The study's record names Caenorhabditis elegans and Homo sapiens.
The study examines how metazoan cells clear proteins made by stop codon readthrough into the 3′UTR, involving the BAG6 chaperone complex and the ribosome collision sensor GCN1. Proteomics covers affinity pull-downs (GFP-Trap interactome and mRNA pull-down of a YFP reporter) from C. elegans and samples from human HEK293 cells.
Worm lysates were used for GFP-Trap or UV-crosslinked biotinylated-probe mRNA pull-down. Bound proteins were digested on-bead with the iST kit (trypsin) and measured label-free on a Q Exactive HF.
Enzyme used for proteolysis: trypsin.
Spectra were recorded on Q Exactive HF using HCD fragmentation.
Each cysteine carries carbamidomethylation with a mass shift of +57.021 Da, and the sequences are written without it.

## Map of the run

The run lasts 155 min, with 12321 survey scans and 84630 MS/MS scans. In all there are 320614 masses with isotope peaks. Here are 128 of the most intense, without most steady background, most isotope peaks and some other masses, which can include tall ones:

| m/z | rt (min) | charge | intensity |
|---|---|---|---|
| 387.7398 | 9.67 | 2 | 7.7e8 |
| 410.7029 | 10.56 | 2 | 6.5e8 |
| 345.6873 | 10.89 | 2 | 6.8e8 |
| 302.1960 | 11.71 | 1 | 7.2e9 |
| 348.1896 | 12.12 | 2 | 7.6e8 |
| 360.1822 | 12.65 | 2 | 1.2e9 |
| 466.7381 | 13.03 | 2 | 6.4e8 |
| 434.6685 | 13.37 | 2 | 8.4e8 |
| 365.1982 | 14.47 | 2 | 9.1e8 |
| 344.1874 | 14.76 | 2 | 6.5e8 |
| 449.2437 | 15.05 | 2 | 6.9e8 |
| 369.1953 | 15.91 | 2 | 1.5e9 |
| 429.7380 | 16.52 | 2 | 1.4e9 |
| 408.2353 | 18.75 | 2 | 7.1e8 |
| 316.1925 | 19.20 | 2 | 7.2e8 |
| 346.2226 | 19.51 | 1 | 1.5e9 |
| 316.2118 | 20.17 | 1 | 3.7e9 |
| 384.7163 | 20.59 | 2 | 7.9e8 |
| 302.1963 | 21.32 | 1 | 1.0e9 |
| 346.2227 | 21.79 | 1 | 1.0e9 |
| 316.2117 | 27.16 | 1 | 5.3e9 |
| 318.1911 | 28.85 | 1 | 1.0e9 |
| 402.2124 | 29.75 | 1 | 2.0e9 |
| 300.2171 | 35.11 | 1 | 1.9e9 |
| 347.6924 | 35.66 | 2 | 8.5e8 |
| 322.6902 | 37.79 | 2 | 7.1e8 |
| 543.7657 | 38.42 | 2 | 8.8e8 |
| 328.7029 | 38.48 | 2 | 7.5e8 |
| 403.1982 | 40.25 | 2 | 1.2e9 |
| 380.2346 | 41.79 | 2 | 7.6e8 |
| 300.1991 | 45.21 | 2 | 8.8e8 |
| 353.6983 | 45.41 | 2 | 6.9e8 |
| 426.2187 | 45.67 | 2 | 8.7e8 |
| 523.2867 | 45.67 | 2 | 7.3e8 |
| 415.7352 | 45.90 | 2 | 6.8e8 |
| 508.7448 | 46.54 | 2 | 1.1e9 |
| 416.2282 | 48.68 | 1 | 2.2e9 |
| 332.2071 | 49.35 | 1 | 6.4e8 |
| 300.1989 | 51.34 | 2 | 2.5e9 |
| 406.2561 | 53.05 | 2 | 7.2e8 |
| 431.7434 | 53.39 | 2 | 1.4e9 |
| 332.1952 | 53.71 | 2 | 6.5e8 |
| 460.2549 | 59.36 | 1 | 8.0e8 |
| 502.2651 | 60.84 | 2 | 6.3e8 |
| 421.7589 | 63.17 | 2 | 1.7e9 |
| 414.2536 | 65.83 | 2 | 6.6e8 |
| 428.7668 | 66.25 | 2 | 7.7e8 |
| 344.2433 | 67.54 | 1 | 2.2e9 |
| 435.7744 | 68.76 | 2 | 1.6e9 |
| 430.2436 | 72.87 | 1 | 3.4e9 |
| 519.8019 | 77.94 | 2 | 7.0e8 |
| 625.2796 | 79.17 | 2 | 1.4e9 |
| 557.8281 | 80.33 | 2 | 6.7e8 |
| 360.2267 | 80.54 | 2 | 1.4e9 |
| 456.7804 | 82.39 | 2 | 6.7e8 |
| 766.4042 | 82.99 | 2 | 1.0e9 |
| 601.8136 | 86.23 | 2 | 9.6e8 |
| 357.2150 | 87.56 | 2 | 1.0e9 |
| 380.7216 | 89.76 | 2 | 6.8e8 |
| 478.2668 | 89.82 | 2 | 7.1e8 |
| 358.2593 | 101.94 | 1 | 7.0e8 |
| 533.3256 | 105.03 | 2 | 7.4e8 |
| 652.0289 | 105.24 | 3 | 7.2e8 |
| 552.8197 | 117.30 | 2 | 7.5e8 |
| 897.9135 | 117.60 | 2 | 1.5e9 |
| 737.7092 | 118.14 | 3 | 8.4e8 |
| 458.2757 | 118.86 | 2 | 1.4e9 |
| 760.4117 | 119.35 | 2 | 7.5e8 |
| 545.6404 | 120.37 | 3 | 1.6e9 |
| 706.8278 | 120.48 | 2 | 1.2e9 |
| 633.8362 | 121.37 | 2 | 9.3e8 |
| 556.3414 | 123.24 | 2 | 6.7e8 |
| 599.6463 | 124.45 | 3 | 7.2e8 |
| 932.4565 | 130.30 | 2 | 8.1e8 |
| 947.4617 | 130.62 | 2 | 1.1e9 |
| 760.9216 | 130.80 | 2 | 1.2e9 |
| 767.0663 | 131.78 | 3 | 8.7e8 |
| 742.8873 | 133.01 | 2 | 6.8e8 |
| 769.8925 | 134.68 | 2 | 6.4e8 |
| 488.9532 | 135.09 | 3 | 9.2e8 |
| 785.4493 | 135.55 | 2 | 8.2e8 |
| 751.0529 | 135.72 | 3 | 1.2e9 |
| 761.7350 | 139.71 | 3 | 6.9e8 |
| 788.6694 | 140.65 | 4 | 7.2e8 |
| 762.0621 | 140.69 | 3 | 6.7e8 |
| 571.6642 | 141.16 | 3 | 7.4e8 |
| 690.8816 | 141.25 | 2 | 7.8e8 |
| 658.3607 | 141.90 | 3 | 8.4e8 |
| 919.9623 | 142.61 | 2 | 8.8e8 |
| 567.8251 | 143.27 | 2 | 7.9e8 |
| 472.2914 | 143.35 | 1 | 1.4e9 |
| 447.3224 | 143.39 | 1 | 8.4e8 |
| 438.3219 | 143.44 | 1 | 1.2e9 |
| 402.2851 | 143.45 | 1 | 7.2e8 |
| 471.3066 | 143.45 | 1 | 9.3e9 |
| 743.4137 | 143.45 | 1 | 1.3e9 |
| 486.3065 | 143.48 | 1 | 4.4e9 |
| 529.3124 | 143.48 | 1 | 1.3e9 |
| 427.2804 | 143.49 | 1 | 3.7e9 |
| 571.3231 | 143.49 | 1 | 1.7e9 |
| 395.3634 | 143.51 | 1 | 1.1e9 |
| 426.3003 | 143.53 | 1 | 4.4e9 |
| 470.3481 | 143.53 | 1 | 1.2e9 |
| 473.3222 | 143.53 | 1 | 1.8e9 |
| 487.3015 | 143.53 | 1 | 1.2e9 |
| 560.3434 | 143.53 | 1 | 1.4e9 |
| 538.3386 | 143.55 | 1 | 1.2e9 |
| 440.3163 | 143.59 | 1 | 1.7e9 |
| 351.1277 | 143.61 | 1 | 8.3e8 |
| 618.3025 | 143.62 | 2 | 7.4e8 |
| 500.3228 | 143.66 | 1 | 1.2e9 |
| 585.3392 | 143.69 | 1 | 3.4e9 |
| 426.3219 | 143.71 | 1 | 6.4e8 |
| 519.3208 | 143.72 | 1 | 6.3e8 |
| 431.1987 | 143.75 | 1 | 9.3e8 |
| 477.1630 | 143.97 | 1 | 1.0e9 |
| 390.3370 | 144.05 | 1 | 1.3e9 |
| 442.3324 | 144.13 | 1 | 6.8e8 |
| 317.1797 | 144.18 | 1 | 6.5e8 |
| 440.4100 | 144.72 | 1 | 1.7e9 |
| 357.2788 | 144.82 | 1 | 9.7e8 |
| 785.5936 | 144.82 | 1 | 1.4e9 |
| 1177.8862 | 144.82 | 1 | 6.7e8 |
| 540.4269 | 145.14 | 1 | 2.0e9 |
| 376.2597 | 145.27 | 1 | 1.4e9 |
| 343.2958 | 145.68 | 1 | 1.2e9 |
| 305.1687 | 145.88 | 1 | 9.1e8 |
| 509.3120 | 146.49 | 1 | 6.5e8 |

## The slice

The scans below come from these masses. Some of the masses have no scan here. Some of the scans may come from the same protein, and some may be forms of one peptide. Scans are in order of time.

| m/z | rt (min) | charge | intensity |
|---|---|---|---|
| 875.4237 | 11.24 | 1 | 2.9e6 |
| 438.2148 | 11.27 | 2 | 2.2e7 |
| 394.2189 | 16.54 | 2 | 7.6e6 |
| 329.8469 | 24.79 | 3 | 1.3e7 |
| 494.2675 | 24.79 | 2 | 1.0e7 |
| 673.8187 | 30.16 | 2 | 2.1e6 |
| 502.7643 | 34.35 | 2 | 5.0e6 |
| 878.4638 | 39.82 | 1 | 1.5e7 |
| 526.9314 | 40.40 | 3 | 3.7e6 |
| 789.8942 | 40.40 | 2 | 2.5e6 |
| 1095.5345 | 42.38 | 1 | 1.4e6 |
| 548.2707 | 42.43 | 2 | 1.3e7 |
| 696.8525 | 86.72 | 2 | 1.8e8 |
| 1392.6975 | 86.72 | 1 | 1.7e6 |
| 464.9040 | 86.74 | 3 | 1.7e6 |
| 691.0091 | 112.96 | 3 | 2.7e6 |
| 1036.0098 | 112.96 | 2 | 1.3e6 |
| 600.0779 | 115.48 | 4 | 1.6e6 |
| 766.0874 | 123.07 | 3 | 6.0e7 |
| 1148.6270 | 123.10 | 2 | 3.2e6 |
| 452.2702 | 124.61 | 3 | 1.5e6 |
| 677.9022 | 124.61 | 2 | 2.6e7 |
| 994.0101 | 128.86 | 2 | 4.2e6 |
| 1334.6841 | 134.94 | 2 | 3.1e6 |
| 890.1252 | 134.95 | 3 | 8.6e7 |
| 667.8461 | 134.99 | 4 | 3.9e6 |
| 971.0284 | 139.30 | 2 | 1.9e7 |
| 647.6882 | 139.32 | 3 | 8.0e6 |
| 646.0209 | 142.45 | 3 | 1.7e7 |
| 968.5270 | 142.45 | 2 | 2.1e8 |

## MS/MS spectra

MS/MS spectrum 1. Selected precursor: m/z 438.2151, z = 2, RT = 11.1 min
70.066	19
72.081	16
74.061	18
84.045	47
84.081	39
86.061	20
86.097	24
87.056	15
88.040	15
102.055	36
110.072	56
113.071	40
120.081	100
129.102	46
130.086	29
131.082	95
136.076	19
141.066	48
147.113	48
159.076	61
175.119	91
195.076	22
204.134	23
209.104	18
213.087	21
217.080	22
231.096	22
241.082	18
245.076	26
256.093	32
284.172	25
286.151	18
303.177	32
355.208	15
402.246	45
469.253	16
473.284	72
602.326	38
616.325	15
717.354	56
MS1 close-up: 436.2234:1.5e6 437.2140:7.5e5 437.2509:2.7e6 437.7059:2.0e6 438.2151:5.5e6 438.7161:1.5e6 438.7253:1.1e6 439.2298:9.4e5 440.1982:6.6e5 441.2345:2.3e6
Explained peaks: 72.081 -> V immonium, 74.061 -> T immonium, 84.045 -> E-H2O immonium, 88.040 -> D immonium, 102.055 -> E immonium, 131.082 -> a2, 141.066 -> b2-H2O, 159.076 -> b2, 175.119 -> y1, 217.080 -> TD internal, 245.076 -> DE internal, 256.093 -> b3-H2O, 286.151 -> y2-NH3, 303.177 -> y2, 402.246 -> y3, 473.284 -> y4, 602.326 -> y5, 717.354 -> y6
Likeliest peptide: GTDEAVQR
Assignment confidence: 99%

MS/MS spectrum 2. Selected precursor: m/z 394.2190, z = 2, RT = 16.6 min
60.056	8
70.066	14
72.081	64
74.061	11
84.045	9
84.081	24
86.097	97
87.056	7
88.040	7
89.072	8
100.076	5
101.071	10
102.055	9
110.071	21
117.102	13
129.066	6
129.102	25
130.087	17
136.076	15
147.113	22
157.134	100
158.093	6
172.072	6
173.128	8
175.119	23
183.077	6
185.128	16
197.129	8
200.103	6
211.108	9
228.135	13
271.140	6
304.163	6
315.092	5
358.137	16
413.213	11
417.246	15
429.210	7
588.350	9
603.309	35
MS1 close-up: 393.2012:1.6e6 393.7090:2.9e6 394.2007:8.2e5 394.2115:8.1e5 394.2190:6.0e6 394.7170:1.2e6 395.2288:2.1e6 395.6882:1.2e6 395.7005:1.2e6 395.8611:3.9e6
Explained peaks: 72.081 -> V immonium, 84.081 -> K-NH3 immonium, 86.097 -> L/I immonium, 87.056 -> N immonium, 88.040 -> D immonium, 129.102 -> y1-H2O, 130.087 -> y1-NH3, 147.113 -> y1, 157.134 -> a2, 172.072 -> NG internal, 185.128 -> b2, 271.140 -> NGV internal, 358.137 -> ADNG internal, 417.246 -> y4, 603.309 -> y6
Likeliest peptide: AIADNGVK
Assignment confidence: 90%

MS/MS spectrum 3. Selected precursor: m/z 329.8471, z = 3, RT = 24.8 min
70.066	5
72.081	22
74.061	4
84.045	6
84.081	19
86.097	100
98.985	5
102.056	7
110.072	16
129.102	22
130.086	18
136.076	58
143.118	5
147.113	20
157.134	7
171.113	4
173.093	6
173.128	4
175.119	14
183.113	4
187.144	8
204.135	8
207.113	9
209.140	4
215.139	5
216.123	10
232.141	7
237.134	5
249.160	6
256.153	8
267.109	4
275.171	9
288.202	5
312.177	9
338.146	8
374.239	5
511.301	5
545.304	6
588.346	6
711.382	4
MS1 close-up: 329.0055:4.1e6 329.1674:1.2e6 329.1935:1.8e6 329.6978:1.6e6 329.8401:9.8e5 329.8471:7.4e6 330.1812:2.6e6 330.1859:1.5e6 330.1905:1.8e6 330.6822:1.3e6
Explained peaks: 72.081 -> V immonium, 74.061 -> y1 2+, 84.045 -> E-H2O immonium, 84.081 -> K-NH3 immonium, 86.097 -> L/I immonium, 102.056 -> E immonium, 110.072 -> H immonium, 129.102 -> y1-H2O, 130.086 -> y1-NH3, 136.076 -> Y immonium, 143.118 -> VA-CO internal, 147.113 -> y1, 171.113 -> VA internal, 204.135 -> y2, 209.140 -> HV-CO internal, 237.134 -> HV internal, 249.160 -> a2, 256.153 -> y5 2+, 267.109 -> EH internal, 275.171 -> y3, 338.146 -> AEH internal, 374.239 -> y4, 511.301 -> y5, 711.382 -> y7
Likeliest peptide: LYAEHVAGK
Assignment confidence: 99%

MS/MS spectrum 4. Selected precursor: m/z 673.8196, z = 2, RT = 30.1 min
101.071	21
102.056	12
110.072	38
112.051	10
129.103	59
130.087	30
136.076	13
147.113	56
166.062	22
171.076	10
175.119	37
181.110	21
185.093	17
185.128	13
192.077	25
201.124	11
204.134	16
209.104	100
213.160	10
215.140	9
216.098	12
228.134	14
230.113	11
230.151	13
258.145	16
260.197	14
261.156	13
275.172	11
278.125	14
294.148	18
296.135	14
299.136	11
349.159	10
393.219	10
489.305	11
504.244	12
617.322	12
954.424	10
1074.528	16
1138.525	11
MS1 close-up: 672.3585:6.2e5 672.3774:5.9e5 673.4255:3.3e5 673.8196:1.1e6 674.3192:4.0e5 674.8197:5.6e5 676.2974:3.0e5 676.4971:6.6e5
Explained peaks: 102.056 -> E immonium, 110.072 -> H immonium, 129.103 -> y1-H2O, 130.087 -> y1-NH3, 147.113 -> y1, 181.110 -> a2, 185.128 -> AL internal, 209.104 -> b2, 215.140 -> LT internal, 230.151 -> y2-CH4SO, 278.125 -> b3-H2O, 294.148 -> y2, 296.135 -> b3, 349.159 -> b4-H2O, 393.219 -> y3, 954.424 -> b9, 1074.528 -> y10-CH4SO, 1138.525 -> y10
Likeliest peptide: AHSALTEEDVM(+15.99)K
Assignment confidence: 80%
Close rivals: none of these - 20%

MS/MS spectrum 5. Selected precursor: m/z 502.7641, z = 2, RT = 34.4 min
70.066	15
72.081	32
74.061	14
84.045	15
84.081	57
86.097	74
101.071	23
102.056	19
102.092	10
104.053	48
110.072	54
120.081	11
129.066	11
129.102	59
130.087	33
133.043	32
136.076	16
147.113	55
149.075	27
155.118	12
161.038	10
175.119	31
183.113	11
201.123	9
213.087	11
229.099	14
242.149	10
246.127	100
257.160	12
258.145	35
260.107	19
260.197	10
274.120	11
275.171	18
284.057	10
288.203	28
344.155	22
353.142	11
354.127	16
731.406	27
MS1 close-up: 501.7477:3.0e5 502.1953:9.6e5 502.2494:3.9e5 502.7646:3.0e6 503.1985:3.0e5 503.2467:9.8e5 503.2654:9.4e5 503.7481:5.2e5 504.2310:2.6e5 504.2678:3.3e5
Explained peaks: 74.061 -> T immonium, 84.045 -> Q-NH3 immonium, 84.081 -> K-NH3 immonium, 86.097 -> L/I immonium, 101.071 -> Q immonium, 129.102 -> y1-H2O, 130.087 -> y1-NH3, 133.043 -> a1, 147.113 -> y1, 246.127 -> a2, 257.160 -> y2-H2O, 258.145 -> y2-NH3, 274.120 -> b2, 275.171 -> y2, 344.155 -> TNQ internal, 731.406 -> y6
Likeliest peptide: CLTNQIQK
Assignment confidence: 55%
Close rivals: none of these - 45%

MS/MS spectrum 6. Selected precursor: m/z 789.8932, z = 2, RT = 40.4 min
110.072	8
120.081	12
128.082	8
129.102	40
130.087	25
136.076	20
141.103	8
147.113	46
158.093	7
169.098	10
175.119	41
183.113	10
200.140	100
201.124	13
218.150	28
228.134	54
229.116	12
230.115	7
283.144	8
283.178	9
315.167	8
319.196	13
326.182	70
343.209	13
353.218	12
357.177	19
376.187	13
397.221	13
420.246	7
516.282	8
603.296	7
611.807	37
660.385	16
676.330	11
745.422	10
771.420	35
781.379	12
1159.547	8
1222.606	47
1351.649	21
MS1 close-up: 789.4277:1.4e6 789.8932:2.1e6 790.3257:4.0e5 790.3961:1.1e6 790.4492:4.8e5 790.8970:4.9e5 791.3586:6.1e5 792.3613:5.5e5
Explained peaks: 129.102 -> y1-H2O, 130.087 -> y1-NH3, 136.076 -> Y immonium, 141.103 -> PA-CO internal, 147.113 -> y1, 169.098 -> PA internal, 200.140 -> a2, 201.124 -> y2-NH3, 218.150 -> y2, 228.134 -> b2, 319.196 -> y3, 357.177 -> b3, 420.246 -> y4, 603.296 -> y11-NH3 2+, 611.807 -> y11 2+, 676.330 -> y12 2+, 781.379 -> precursor-NH3 2+, 1159.547 -> b10, 1222.606 -> y11, 1351.649 -> y12
Likeliest peptide: NIEPADREAYTTAK
Assignment confidence: 90%

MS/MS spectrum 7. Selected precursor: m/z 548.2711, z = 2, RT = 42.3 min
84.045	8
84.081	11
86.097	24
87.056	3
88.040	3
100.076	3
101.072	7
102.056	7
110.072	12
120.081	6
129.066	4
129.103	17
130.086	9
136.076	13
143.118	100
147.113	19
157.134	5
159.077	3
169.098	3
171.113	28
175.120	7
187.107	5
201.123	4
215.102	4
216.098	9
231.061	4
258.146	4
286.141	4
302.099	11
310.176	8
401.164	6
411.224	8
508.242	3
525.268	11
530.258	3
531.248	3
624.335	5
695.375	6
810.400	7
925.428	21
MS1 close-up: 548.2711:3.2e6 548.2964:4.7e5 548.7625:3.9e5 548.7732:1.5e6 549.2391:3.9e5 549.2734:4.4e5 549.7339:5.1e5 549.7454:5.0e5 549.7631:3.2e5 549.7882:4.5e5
Explained peaks: 84.081 -> K-NH3 immonium, 87.056 -> N immonium, 88.040 -> D immonium, 129.103 -> y1-H2O, 130.086 -> y1-NH3, 136.076 -> Y immonium, 143.118 -> a2, 147.113 -> y1, 171.113 -> b2, 187.107 -> VD-CO internal, 215.102 -> VD internal, 216.098 -> NT internal, 231.061 -> DD internal, 258.146 -> a3, 286.141 -> b3, 302.099 -> DDA internal, 310.176 -> y2, 401.164 -> b4, 411.224 -> y3, 508.242 -> y4-NH3, 525.268 -> y4, 624.335 -> y5, 695.375 -> y6, 810.400 -> y7, 925.428 -> y8
Likeliest peptide: AVDDAVNTYK
Assignment confidence: 99%

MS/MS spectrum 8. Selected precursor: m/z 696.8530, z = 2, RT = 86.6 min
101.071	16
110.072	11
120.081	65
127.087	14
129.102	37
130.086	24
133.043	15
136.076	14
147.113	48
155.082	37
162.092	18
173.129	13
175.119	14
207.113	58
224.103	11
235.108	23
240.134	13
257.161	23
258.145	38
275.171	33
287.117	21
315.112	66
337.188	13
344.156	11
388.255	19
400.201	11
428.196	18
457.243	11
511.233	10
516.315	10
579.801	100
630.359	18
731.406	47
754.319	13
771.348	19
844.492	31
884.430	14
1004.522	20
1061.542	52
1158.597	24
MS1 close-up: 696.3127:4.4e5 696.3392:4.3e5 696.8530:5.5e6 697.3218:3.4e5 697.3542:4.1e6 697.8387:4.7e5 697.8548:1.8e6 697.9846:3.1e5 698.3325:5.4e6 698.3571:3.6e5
Explained peaks: 101.071 -> Q immonium, 120.081 -> F immonium, 127.087 -> PG-CO internal, 129.102 -> y1-H2O, 130.086 -> y1-NH3, 133.043 -> C(cam) immonium, 147.113 -> y1, 155.082 -> PG internal, 207.113 -> a2, 235.108 -> b2, 257.161 -> y2-H2O, 258.145 -> y2-NH3, 275.171 -> y2, 315.112 -> PGC internal, 344.156 -> TNQ internal, 388.255 -> y3, 428.196 -> PGCL internal, 457.243 -> LTNQ internal, 516.315 -> y4, 579.801 -> y10 2+, 630.359 -> y5, 731.406 -> y6, 844.492 -> y7, 1004.522 -> y8, 1061.542 -> y9, 1158.597 -> y10
Likeliest peptide: FSPGCLTNQIQK
Assignment confidence: 99%

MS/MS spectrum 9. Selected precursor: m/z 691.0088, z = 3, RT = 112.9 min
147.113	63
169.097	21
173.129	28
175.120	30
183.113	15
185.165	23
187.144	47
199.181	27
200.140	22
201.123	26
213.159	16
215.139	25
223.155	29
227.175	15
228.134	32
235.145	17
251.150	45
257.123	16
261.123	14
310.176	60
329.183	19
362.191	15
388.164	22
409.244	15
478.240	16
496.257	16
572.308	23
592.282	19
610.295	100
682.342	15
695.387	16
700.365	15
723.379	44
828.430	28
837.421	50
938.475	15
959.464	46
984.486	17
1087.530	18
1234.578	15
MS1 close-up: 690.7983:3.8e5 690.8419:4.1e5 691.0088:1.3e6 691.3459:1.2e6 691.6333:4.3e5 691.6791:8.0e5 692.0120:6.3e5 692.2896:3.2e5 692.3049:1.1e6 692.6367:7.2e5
Explained peaks: 147.113 -> y1, 200.140 -> NL-CO internal, 223.155 -> a2, 228.134 -> NL internal, 251.150 -> b2, 257.123 -> QQ internal, 310.176 -> y2, 329.183 -> TNL internal, 362.191 -> b7 2+, 388.164 -> QMQ internal, 409.244 -> y3, 478.240 -> b5-H2O, 496.257 -> b5, 572.308 -> y4, 592.282 -> b6-H2O, 610.295 -> b6, 695.387 -> a7, 700.365 -> y5, 723.379 -> b7, 828.430 -> y6, 837.421 -> b8, 959.464 -> y7, 984.486 -> b9, 1087.530 -> y8
Likeliest peptide: HLGSTNLNFQMQQYVYK
Assignment confidence: 99%

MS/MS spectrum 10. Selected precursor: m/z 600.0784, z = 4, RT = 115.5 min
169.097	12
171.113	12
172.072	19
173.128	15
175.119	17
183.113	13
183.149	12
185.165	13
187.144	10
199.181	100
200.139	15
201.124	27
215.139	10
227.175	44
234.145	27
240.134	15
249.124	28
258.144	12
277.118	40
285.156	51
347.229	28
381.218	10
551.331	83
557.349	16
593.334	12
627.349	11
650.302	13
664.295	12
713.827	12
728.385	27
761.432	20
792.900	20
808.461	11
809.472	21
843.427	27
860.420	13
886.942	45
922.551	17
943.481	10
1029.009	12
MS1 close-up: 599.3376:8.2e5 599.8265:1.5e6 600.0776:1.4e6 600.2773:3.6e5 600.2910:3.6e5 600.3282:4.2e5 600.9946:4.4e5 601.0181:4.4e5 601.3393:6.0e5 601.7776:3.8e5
Explained peaks: 199.181 -> a2, 215.139 -> y4-NH3 2+, 227.175 -> b2, 234.145 -> y2, 285.156 -> IGN internal, 347.229 -> y3, 627.349 -> y11 2+, 728.385 -> y13 2+, 792.900 -> y14 2+, 843.427 -> y15 2+, 886.942 -> y16 2+, 943.481 -> y17 2+, 1029.009 -> y19 2+
Likeliest peptide: LIIGNLSTESDANRIESHVLSK with an M+1 precursor
Assignment confidence: 90%

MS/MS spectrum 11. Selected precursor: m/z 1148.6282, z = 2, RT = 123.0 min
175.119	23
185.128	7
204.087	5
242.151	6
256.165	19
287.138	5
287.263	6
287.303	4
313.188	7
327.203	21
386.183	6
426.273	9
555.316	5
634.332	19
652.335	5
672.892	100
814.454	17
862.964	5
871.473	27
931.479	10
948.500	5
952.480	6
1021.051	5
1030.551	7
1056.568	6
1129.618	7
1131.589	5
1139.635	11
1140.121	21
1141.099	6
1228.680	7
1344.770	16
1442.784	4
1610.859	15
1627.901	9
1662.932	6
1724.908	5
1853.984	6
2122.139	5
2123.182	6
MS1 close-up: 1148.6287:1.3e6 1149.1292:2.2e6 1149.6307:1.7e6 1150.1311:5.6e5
Explained peaks: 175.119 -> y1, 185.128 -> b2, 242.151 -> AAV internal, 256.165 -> b3, 327.203 -> b4, 426.273 -> b5, 555.316 -> b6, 634.332 -> y5, 652.335 -> b7-NH3, 672.892 -> y12 2+, 814.454 -> y15 2+, 862.964 -> y16-NH3 2+, 871.473 -> y16 2+, 931.479 -> y8-NH3, 948.500 -> y8, 952.480 -> b10, 1021.051 -> y19 2+, 1030.551 -> y9-NH3, 1056.568 -> y20 2+, 1129.618 -> y10-NH3, 1139.635 -> precursor-H2O 2+, 1140.121 -> precursor-NH3 2+, 1228.680 -> y11-NH3, 1344.770 -> y12, 1442.784 -> y13-NH3, 1610.859 -> y15-NH3, 1627.901 -> y15, 1662.932 -> b17, 1724.908 -> y16-NH3, 2122.139 -> b21
Likeliest peptide: AIAAVENPADVVVVSARPYAQR
Assignment confidence: 90%

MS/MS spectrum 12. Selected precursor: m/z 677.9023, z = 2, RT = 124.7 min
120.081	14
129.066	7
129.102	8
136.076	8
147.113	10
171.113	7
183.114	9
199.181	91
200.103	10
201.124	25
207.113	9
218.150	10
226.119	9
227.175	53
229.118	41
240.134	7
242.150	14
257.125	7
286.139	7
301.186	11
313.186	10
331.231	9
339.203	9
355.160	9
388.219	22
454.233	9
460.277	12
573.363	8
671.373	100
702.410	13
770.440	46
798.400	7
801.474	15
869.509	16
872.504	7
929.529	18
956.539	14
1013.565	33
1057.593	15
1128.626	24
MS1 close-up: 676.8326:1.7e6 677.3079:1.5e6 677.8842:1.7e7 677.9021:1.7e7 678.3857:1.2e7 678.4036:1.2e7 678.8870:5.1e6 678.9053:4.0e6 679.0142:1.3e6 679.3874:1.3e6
Explained peaks: 129.066 -> AG internal, 129.102 -> y1-H2O, 147.113 -> y1, 171.113 -> AV internal, 199.181 -> a2, 200.103 -> AGA internal, 201.124 -> y2-NH3, 218.150 -> y2, 227.175 -> b2, 242.150 -> LAG internal, 257.125 -> AGAG internal, 313.186 -> LAGA internal, 331.231 -> y3, 460.277 -> y4, 573.363 -> y5, 702.410 -> y6, 801.474 -> y7, 872.504 -> y8, 929.529 -> y9, 1057.593 -> y11, 1128.626 -> y12
Likeliest peptide: LLAGAGAVEIELAK
Assignment confidence: 99%
Apparently also in the isolation window: LDLGSVVPSVSGPK/2 at m/z 677.88, with 229.118 -> b2, 301.186 -> y3, 388.219 -> y4, 671.373 -> y7, 770.440 -> y8, 869.509 -> y9, 956.539 -> y10, 1013.565 -> y11

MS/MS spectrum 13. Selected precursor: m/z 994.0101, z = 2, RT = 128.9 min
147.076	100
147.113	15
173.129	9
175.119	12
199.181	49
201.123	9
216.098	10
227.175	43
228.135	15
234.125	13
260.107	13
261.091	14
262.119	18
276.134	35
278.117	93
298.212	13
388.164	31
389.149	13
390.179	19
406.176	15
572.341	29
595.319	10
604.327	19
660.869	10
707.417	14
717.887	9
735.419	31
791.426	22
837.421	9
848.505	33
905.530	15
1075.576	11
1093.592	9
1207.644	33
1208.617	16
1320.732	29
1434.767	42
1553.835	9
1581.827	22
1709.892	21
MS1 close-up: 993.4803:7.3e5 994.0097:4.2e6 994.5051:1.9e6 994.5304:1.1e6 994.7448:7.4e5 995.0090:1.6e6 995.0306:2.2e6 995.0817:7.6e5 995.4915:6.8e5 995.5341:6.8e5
Explained peaks: 147.076 -> y1, 199.181 -> a2, 216.098 -> TN internal, 227.175 -> b2, 228.135 -> NL internal, 234.125 -> NF-CO internal, 260.107 -> y2-H2O, 261.091 -> y2-NH3, 262.119 -> NF internal, 276.134 -> FQ internal, 278.117 -> y2, 298.212 -> b3, 388.164 -> y3-H2O, 389.149 -> y3-NH3, 390.179 -> NFQ internal, 406.176 -> y3, 595.319 -> b12-H2O 2+, 604.327 -> b12 2+, 660.869 -> b13 2+, 707.417 -> a7, 717.887 -> b14 2+, 735.419 -> b7, 791.426 -> b15 2+, 848.505 -> b8, 905.530 -> b9, 1075.576 -> b11-H2O, 1093.592 -> b11, 1207.644 -> b12, 1320.732 -> b13, 1434.767 -> b14, 1553.835 -> a15, 1581.827 -> b15, 1709.892 -> b16
Likeliest peptide: LLATQAHLGSTNLNFQMQ
Assignment confidence: 99%

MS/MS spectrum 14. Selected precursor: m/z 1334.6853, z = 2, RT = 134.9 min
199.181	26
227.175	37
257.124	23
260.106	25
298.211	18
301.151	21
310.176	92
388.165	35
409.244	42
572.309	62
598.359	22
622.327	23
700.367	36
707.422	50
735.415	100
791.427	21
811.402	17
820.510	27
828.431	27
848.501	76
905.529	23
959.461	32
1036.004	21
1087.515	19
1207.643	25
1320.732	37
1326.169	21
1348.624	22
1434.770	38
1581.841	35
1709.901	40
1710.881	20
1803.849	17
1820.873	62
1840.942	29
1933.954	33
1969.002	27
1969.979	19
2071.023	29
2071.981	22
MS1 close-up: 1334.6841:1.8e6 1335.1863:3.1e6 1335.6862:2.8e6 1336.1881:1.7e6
Relative to scan 9, this peptide measures about 597.35 Da heavier. The peaks in common include that scan's y2, y3, y4, y5, y6, y7 and y8. Moved by the same mass: that scan's b2 to 848.501 (b8 here), b6 to 1207.643 (b12 here), b7 to 1320.732 (b13 here), b8 to 1434.770 (b14 here), b9 to 1581.841 (b15 here).
Explained peaks: 199.181 -> a2, 227.175 -> b2, 257.124 -> QQ internal, 260.106 -> QM internal, 298.211 -> b3, 301.151 -> ATQ internal, 310.176 -> y2, 388.165 -> QMQ internal, 409.244 -> y3, 572.309 -> y4, 598.359 -> b6, 700.367 -> y5, 707.422 -> a7, 735.415 -> b7, 791.427 -> b15 2+, 811.402 -> y6-NH3, 820.510 -> a8, 828.431 -> y6, 848.501 -> b8, 905.529 -> b9, 959.461 -> y7, 1036.004 -> y17 2+, 1087.515 -> y8, 1207.643 -> b12, 1320.732 -> b13, 1326.169 -> precursor-NH3 2+, 1348.624 -> y10, 1434.770 -> b14, 1581.841 -> b15, 1709.901 -> b16, 1803.849 -> y15-NH3, 1820.873 -> y15, 1840.942 -> b17, 1933.954 -> y16, 1969.002 -> b18, 2071.023 -> y17
Likeliest peptide: LLATQAHLGSTNLNFQMQQYVYK
Assignment confidence: 99%

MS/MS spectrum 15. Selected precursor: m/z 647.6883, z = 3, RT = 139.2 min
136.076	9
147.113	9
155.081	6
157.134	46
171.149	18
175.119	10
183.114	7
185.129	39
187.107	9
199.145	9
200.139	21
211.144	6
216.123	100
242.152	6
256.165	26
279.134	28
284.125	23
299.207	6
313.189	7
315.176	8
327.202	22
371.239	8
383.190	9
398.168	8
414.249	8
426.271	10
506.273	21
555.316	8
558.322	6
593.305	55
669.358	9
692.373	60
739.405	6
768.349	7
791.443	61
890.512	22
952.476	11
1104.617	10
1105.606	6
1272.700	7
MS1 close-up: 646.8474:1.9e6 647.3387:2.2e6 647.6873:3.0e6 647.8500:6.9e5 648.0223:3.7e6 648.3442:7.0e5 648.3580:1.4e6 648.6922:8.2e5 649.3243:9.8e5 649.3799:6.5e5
Against scan 11, the neutral mass is about 355.20 Da lighter. Shared peaks include scan 11's b2, b3, b4, b5, b6 and b10. Shifted by that mass: that scan's y5 to 279.134 (y2 here), y8 to 593.305 (y5 here), y15 to 1272.700 (y12 here).
Explained peaks: 136.076 -> Y immonium, 157.134 -> a2, 171.149 -> VV-CO internal, 185.129 -> b2, 187.107 -> VS internal, 199.145 -> VV internal, 242.152 -> AAV internal, 256.165 -> b3, 279.134 -> y2, 284.125 -> PAD internal, 299.207 -> a4, 315.176 -> SAR internal, 327.202 -> b4, 383.190 -> PADV internal, 398.168 -> NPAD internal, 414.249 -> VSAR internal, 426.271 -> b5, 506.273 -> y4, 555.316 -> b6, 593.305 -> y5, 669.358 -> b7, 692.373 -> y6, 791.443 -> y7, 890.512 -> y8, 952.476 -> b10, 1272.700 -> y12
Likeliest peptide: AIAAVENPADVVVVSARPY
Assignment confidence: 99%

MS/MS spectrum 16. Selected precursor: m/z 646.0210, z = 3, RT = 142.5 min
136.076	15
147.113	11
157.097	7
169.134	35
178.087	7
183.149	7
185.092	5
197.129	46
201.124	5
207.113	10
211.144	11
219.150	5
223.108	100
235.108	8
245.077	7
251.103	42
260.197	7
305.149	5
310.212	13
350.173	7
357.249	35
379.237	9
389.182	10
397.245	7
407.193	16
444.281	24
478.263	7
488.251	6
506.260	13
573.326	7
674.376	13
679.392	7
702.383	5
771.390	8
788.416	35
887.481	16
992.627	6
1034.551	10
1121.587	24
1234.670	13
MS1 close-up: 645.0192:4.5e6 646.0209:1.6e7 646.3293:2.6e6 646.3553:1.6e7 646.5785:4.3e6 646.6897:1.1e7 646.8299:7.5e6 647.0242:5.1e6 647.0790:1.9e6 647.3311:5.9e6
Explained peaks: 136.076 -> Y immonium, 147.113 -> y1, 157.097 -> VG internal, 169.134 -> VP-CO internal, 183.149 -> PL-CO internal, 185.092 -> SP internal, 197.129 -> VP internal, 201.124 -> IS internal, 207.113 -> SF-CO internal, 211.144 -> PL internal, 223.108 -> a2, 235.108 -> SF internal, 251.103 -> b2, 260.197 -> y2, 310.212 -> PVI internal, 350.173 -> b3, 357.249 -> y3, 389.182 -> b4-H2O, 397.245 -> PVIS internal, 407.193 -> b4, 444.281 -> y4, 478.263 -> a5, 488.251 -> b5-H2O, 506.260 -> b5, 573.326 -> y5, 674.376 -> y6, 702.383 -> b7, 771.390 -> y7-NH3, 788.416 -> y7, 887.481 -> y8, 1034.551 -> y9, 1121.587 -> y10, 1234.670 -> y11
Likeliest peptide: SYVGVPVISFVNTESPLK
Assignment confidence: 99%

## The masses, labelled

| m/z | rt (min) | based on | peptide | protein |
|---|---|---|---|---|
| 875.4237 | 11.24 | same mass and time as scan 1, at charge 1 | GTDEAVQR | cct-8 |
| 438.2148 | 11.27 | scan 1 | GTDEAVQR | cct-8 |
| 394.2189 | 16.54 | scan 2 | AIADNGVK | cct-8 |
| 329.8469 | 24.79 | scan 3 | LYAEHVAGK | cct-8 |
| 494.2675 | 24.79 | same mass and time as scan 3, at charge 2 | LYAEHVAGK | cct-8 |
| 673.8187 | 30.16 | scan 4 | AHSALTEEDVM(+15.99)K (uncertain) | rps-0, if the peptide is right |
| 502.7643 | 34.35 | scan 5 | CLTNQIQK (uncertain) | rps-0, if the peptide is right |
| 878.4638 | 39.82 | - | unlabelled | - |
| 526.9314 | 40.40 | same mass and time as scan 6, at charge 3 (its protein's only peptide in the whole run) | NIEPADREAYTTAK | daf-31 (rests on one peptide) |
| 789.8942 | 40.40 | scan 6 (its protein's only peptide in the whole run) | NIEPADREAYTTAK | daf-31 (rests on one peptide) |
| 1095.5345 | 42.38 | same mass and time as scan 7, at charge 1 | AVDDAVNTYK | cct-8 |
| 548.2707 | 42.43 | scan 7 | AVDDAVNTYK | cct-8 |
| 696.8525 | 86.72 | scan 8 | FSPGCLTNQIQK | rps-0 |
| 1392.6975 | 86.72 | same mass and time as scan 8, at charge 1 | FSPGCLTNQIQK | rps-0 |
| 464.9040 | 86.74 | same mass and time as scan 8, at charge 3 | FSPGCLTNQIQK | rps-0 |
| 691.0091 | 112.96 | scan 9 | HLGSTNLNFQMQQYVYK | rps-0 |
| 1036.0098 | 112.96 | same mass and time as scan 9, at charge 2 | HLGSTNLNFQMQQYVYK | rps-0 |
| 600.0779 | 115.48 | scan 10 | LIIGNLSTESDANRIESHVLSK with an M+1 precursor | cua-1 |
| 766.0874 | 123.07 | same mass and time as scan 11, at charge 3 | AIAAVENPADVVVVSARPYAQR | rps-0 |
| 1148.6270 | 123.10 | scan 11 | AIAAVENPADVVVVSARPYAQR | rps-0 |
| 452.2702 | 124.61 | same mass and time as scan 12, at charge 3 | LLAGAGAVEIELAK | cct-8 |
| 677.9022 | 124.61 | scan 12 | LLAGAGAVEIELAK | cct-8 |
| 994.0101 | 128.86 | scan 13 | LLATQAHLGSTNLNFQMQ | rps-0 |
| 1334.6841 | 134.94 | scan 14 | LLATQAHLGSTNLNFQMQQYVYK | rps-0 |
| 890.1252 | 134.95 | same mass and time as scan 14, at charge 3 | LLATQAHLGSTNLNFQMQQYVYK | rps-0 |
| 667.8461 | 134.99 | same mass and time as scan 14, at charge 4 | LLATQAHLGSTNLNFQMQQYVYK | rps-0 |
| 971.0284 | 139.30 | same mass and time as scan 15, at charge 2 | AIAAVENPADVVVVSARPY | rps-0 |
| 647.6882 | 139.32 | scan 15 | AIAAVENPADVVVVSARPY | rps-0 |
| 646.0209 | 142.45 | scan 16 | SYVGVPVISFVNTESPLK | rps-0 |
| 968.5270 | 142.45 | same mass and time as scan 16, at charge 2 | SYVGVPVISFVNTESPLK | rps-0 |

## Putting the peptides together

- Scans 1, 2, 3, 7 and 12: 5 peptides of T-complex protein 1 subunit theta (cct-8, Q9N358). These scans cover residues 23-30, 282-289, 391-400, 408-421 and 467-475 of its 548 residues.
- Scans 8, 9, 11, 13, 14, 15 and 16: 7 peptides of Small ribosomal subunit protein uS2 (rps-0, P46769). These scans cover residues 18-40, 64-85, 103-114 and 138-155 of its 276 residues. Scans 4 and 5 may belong here too.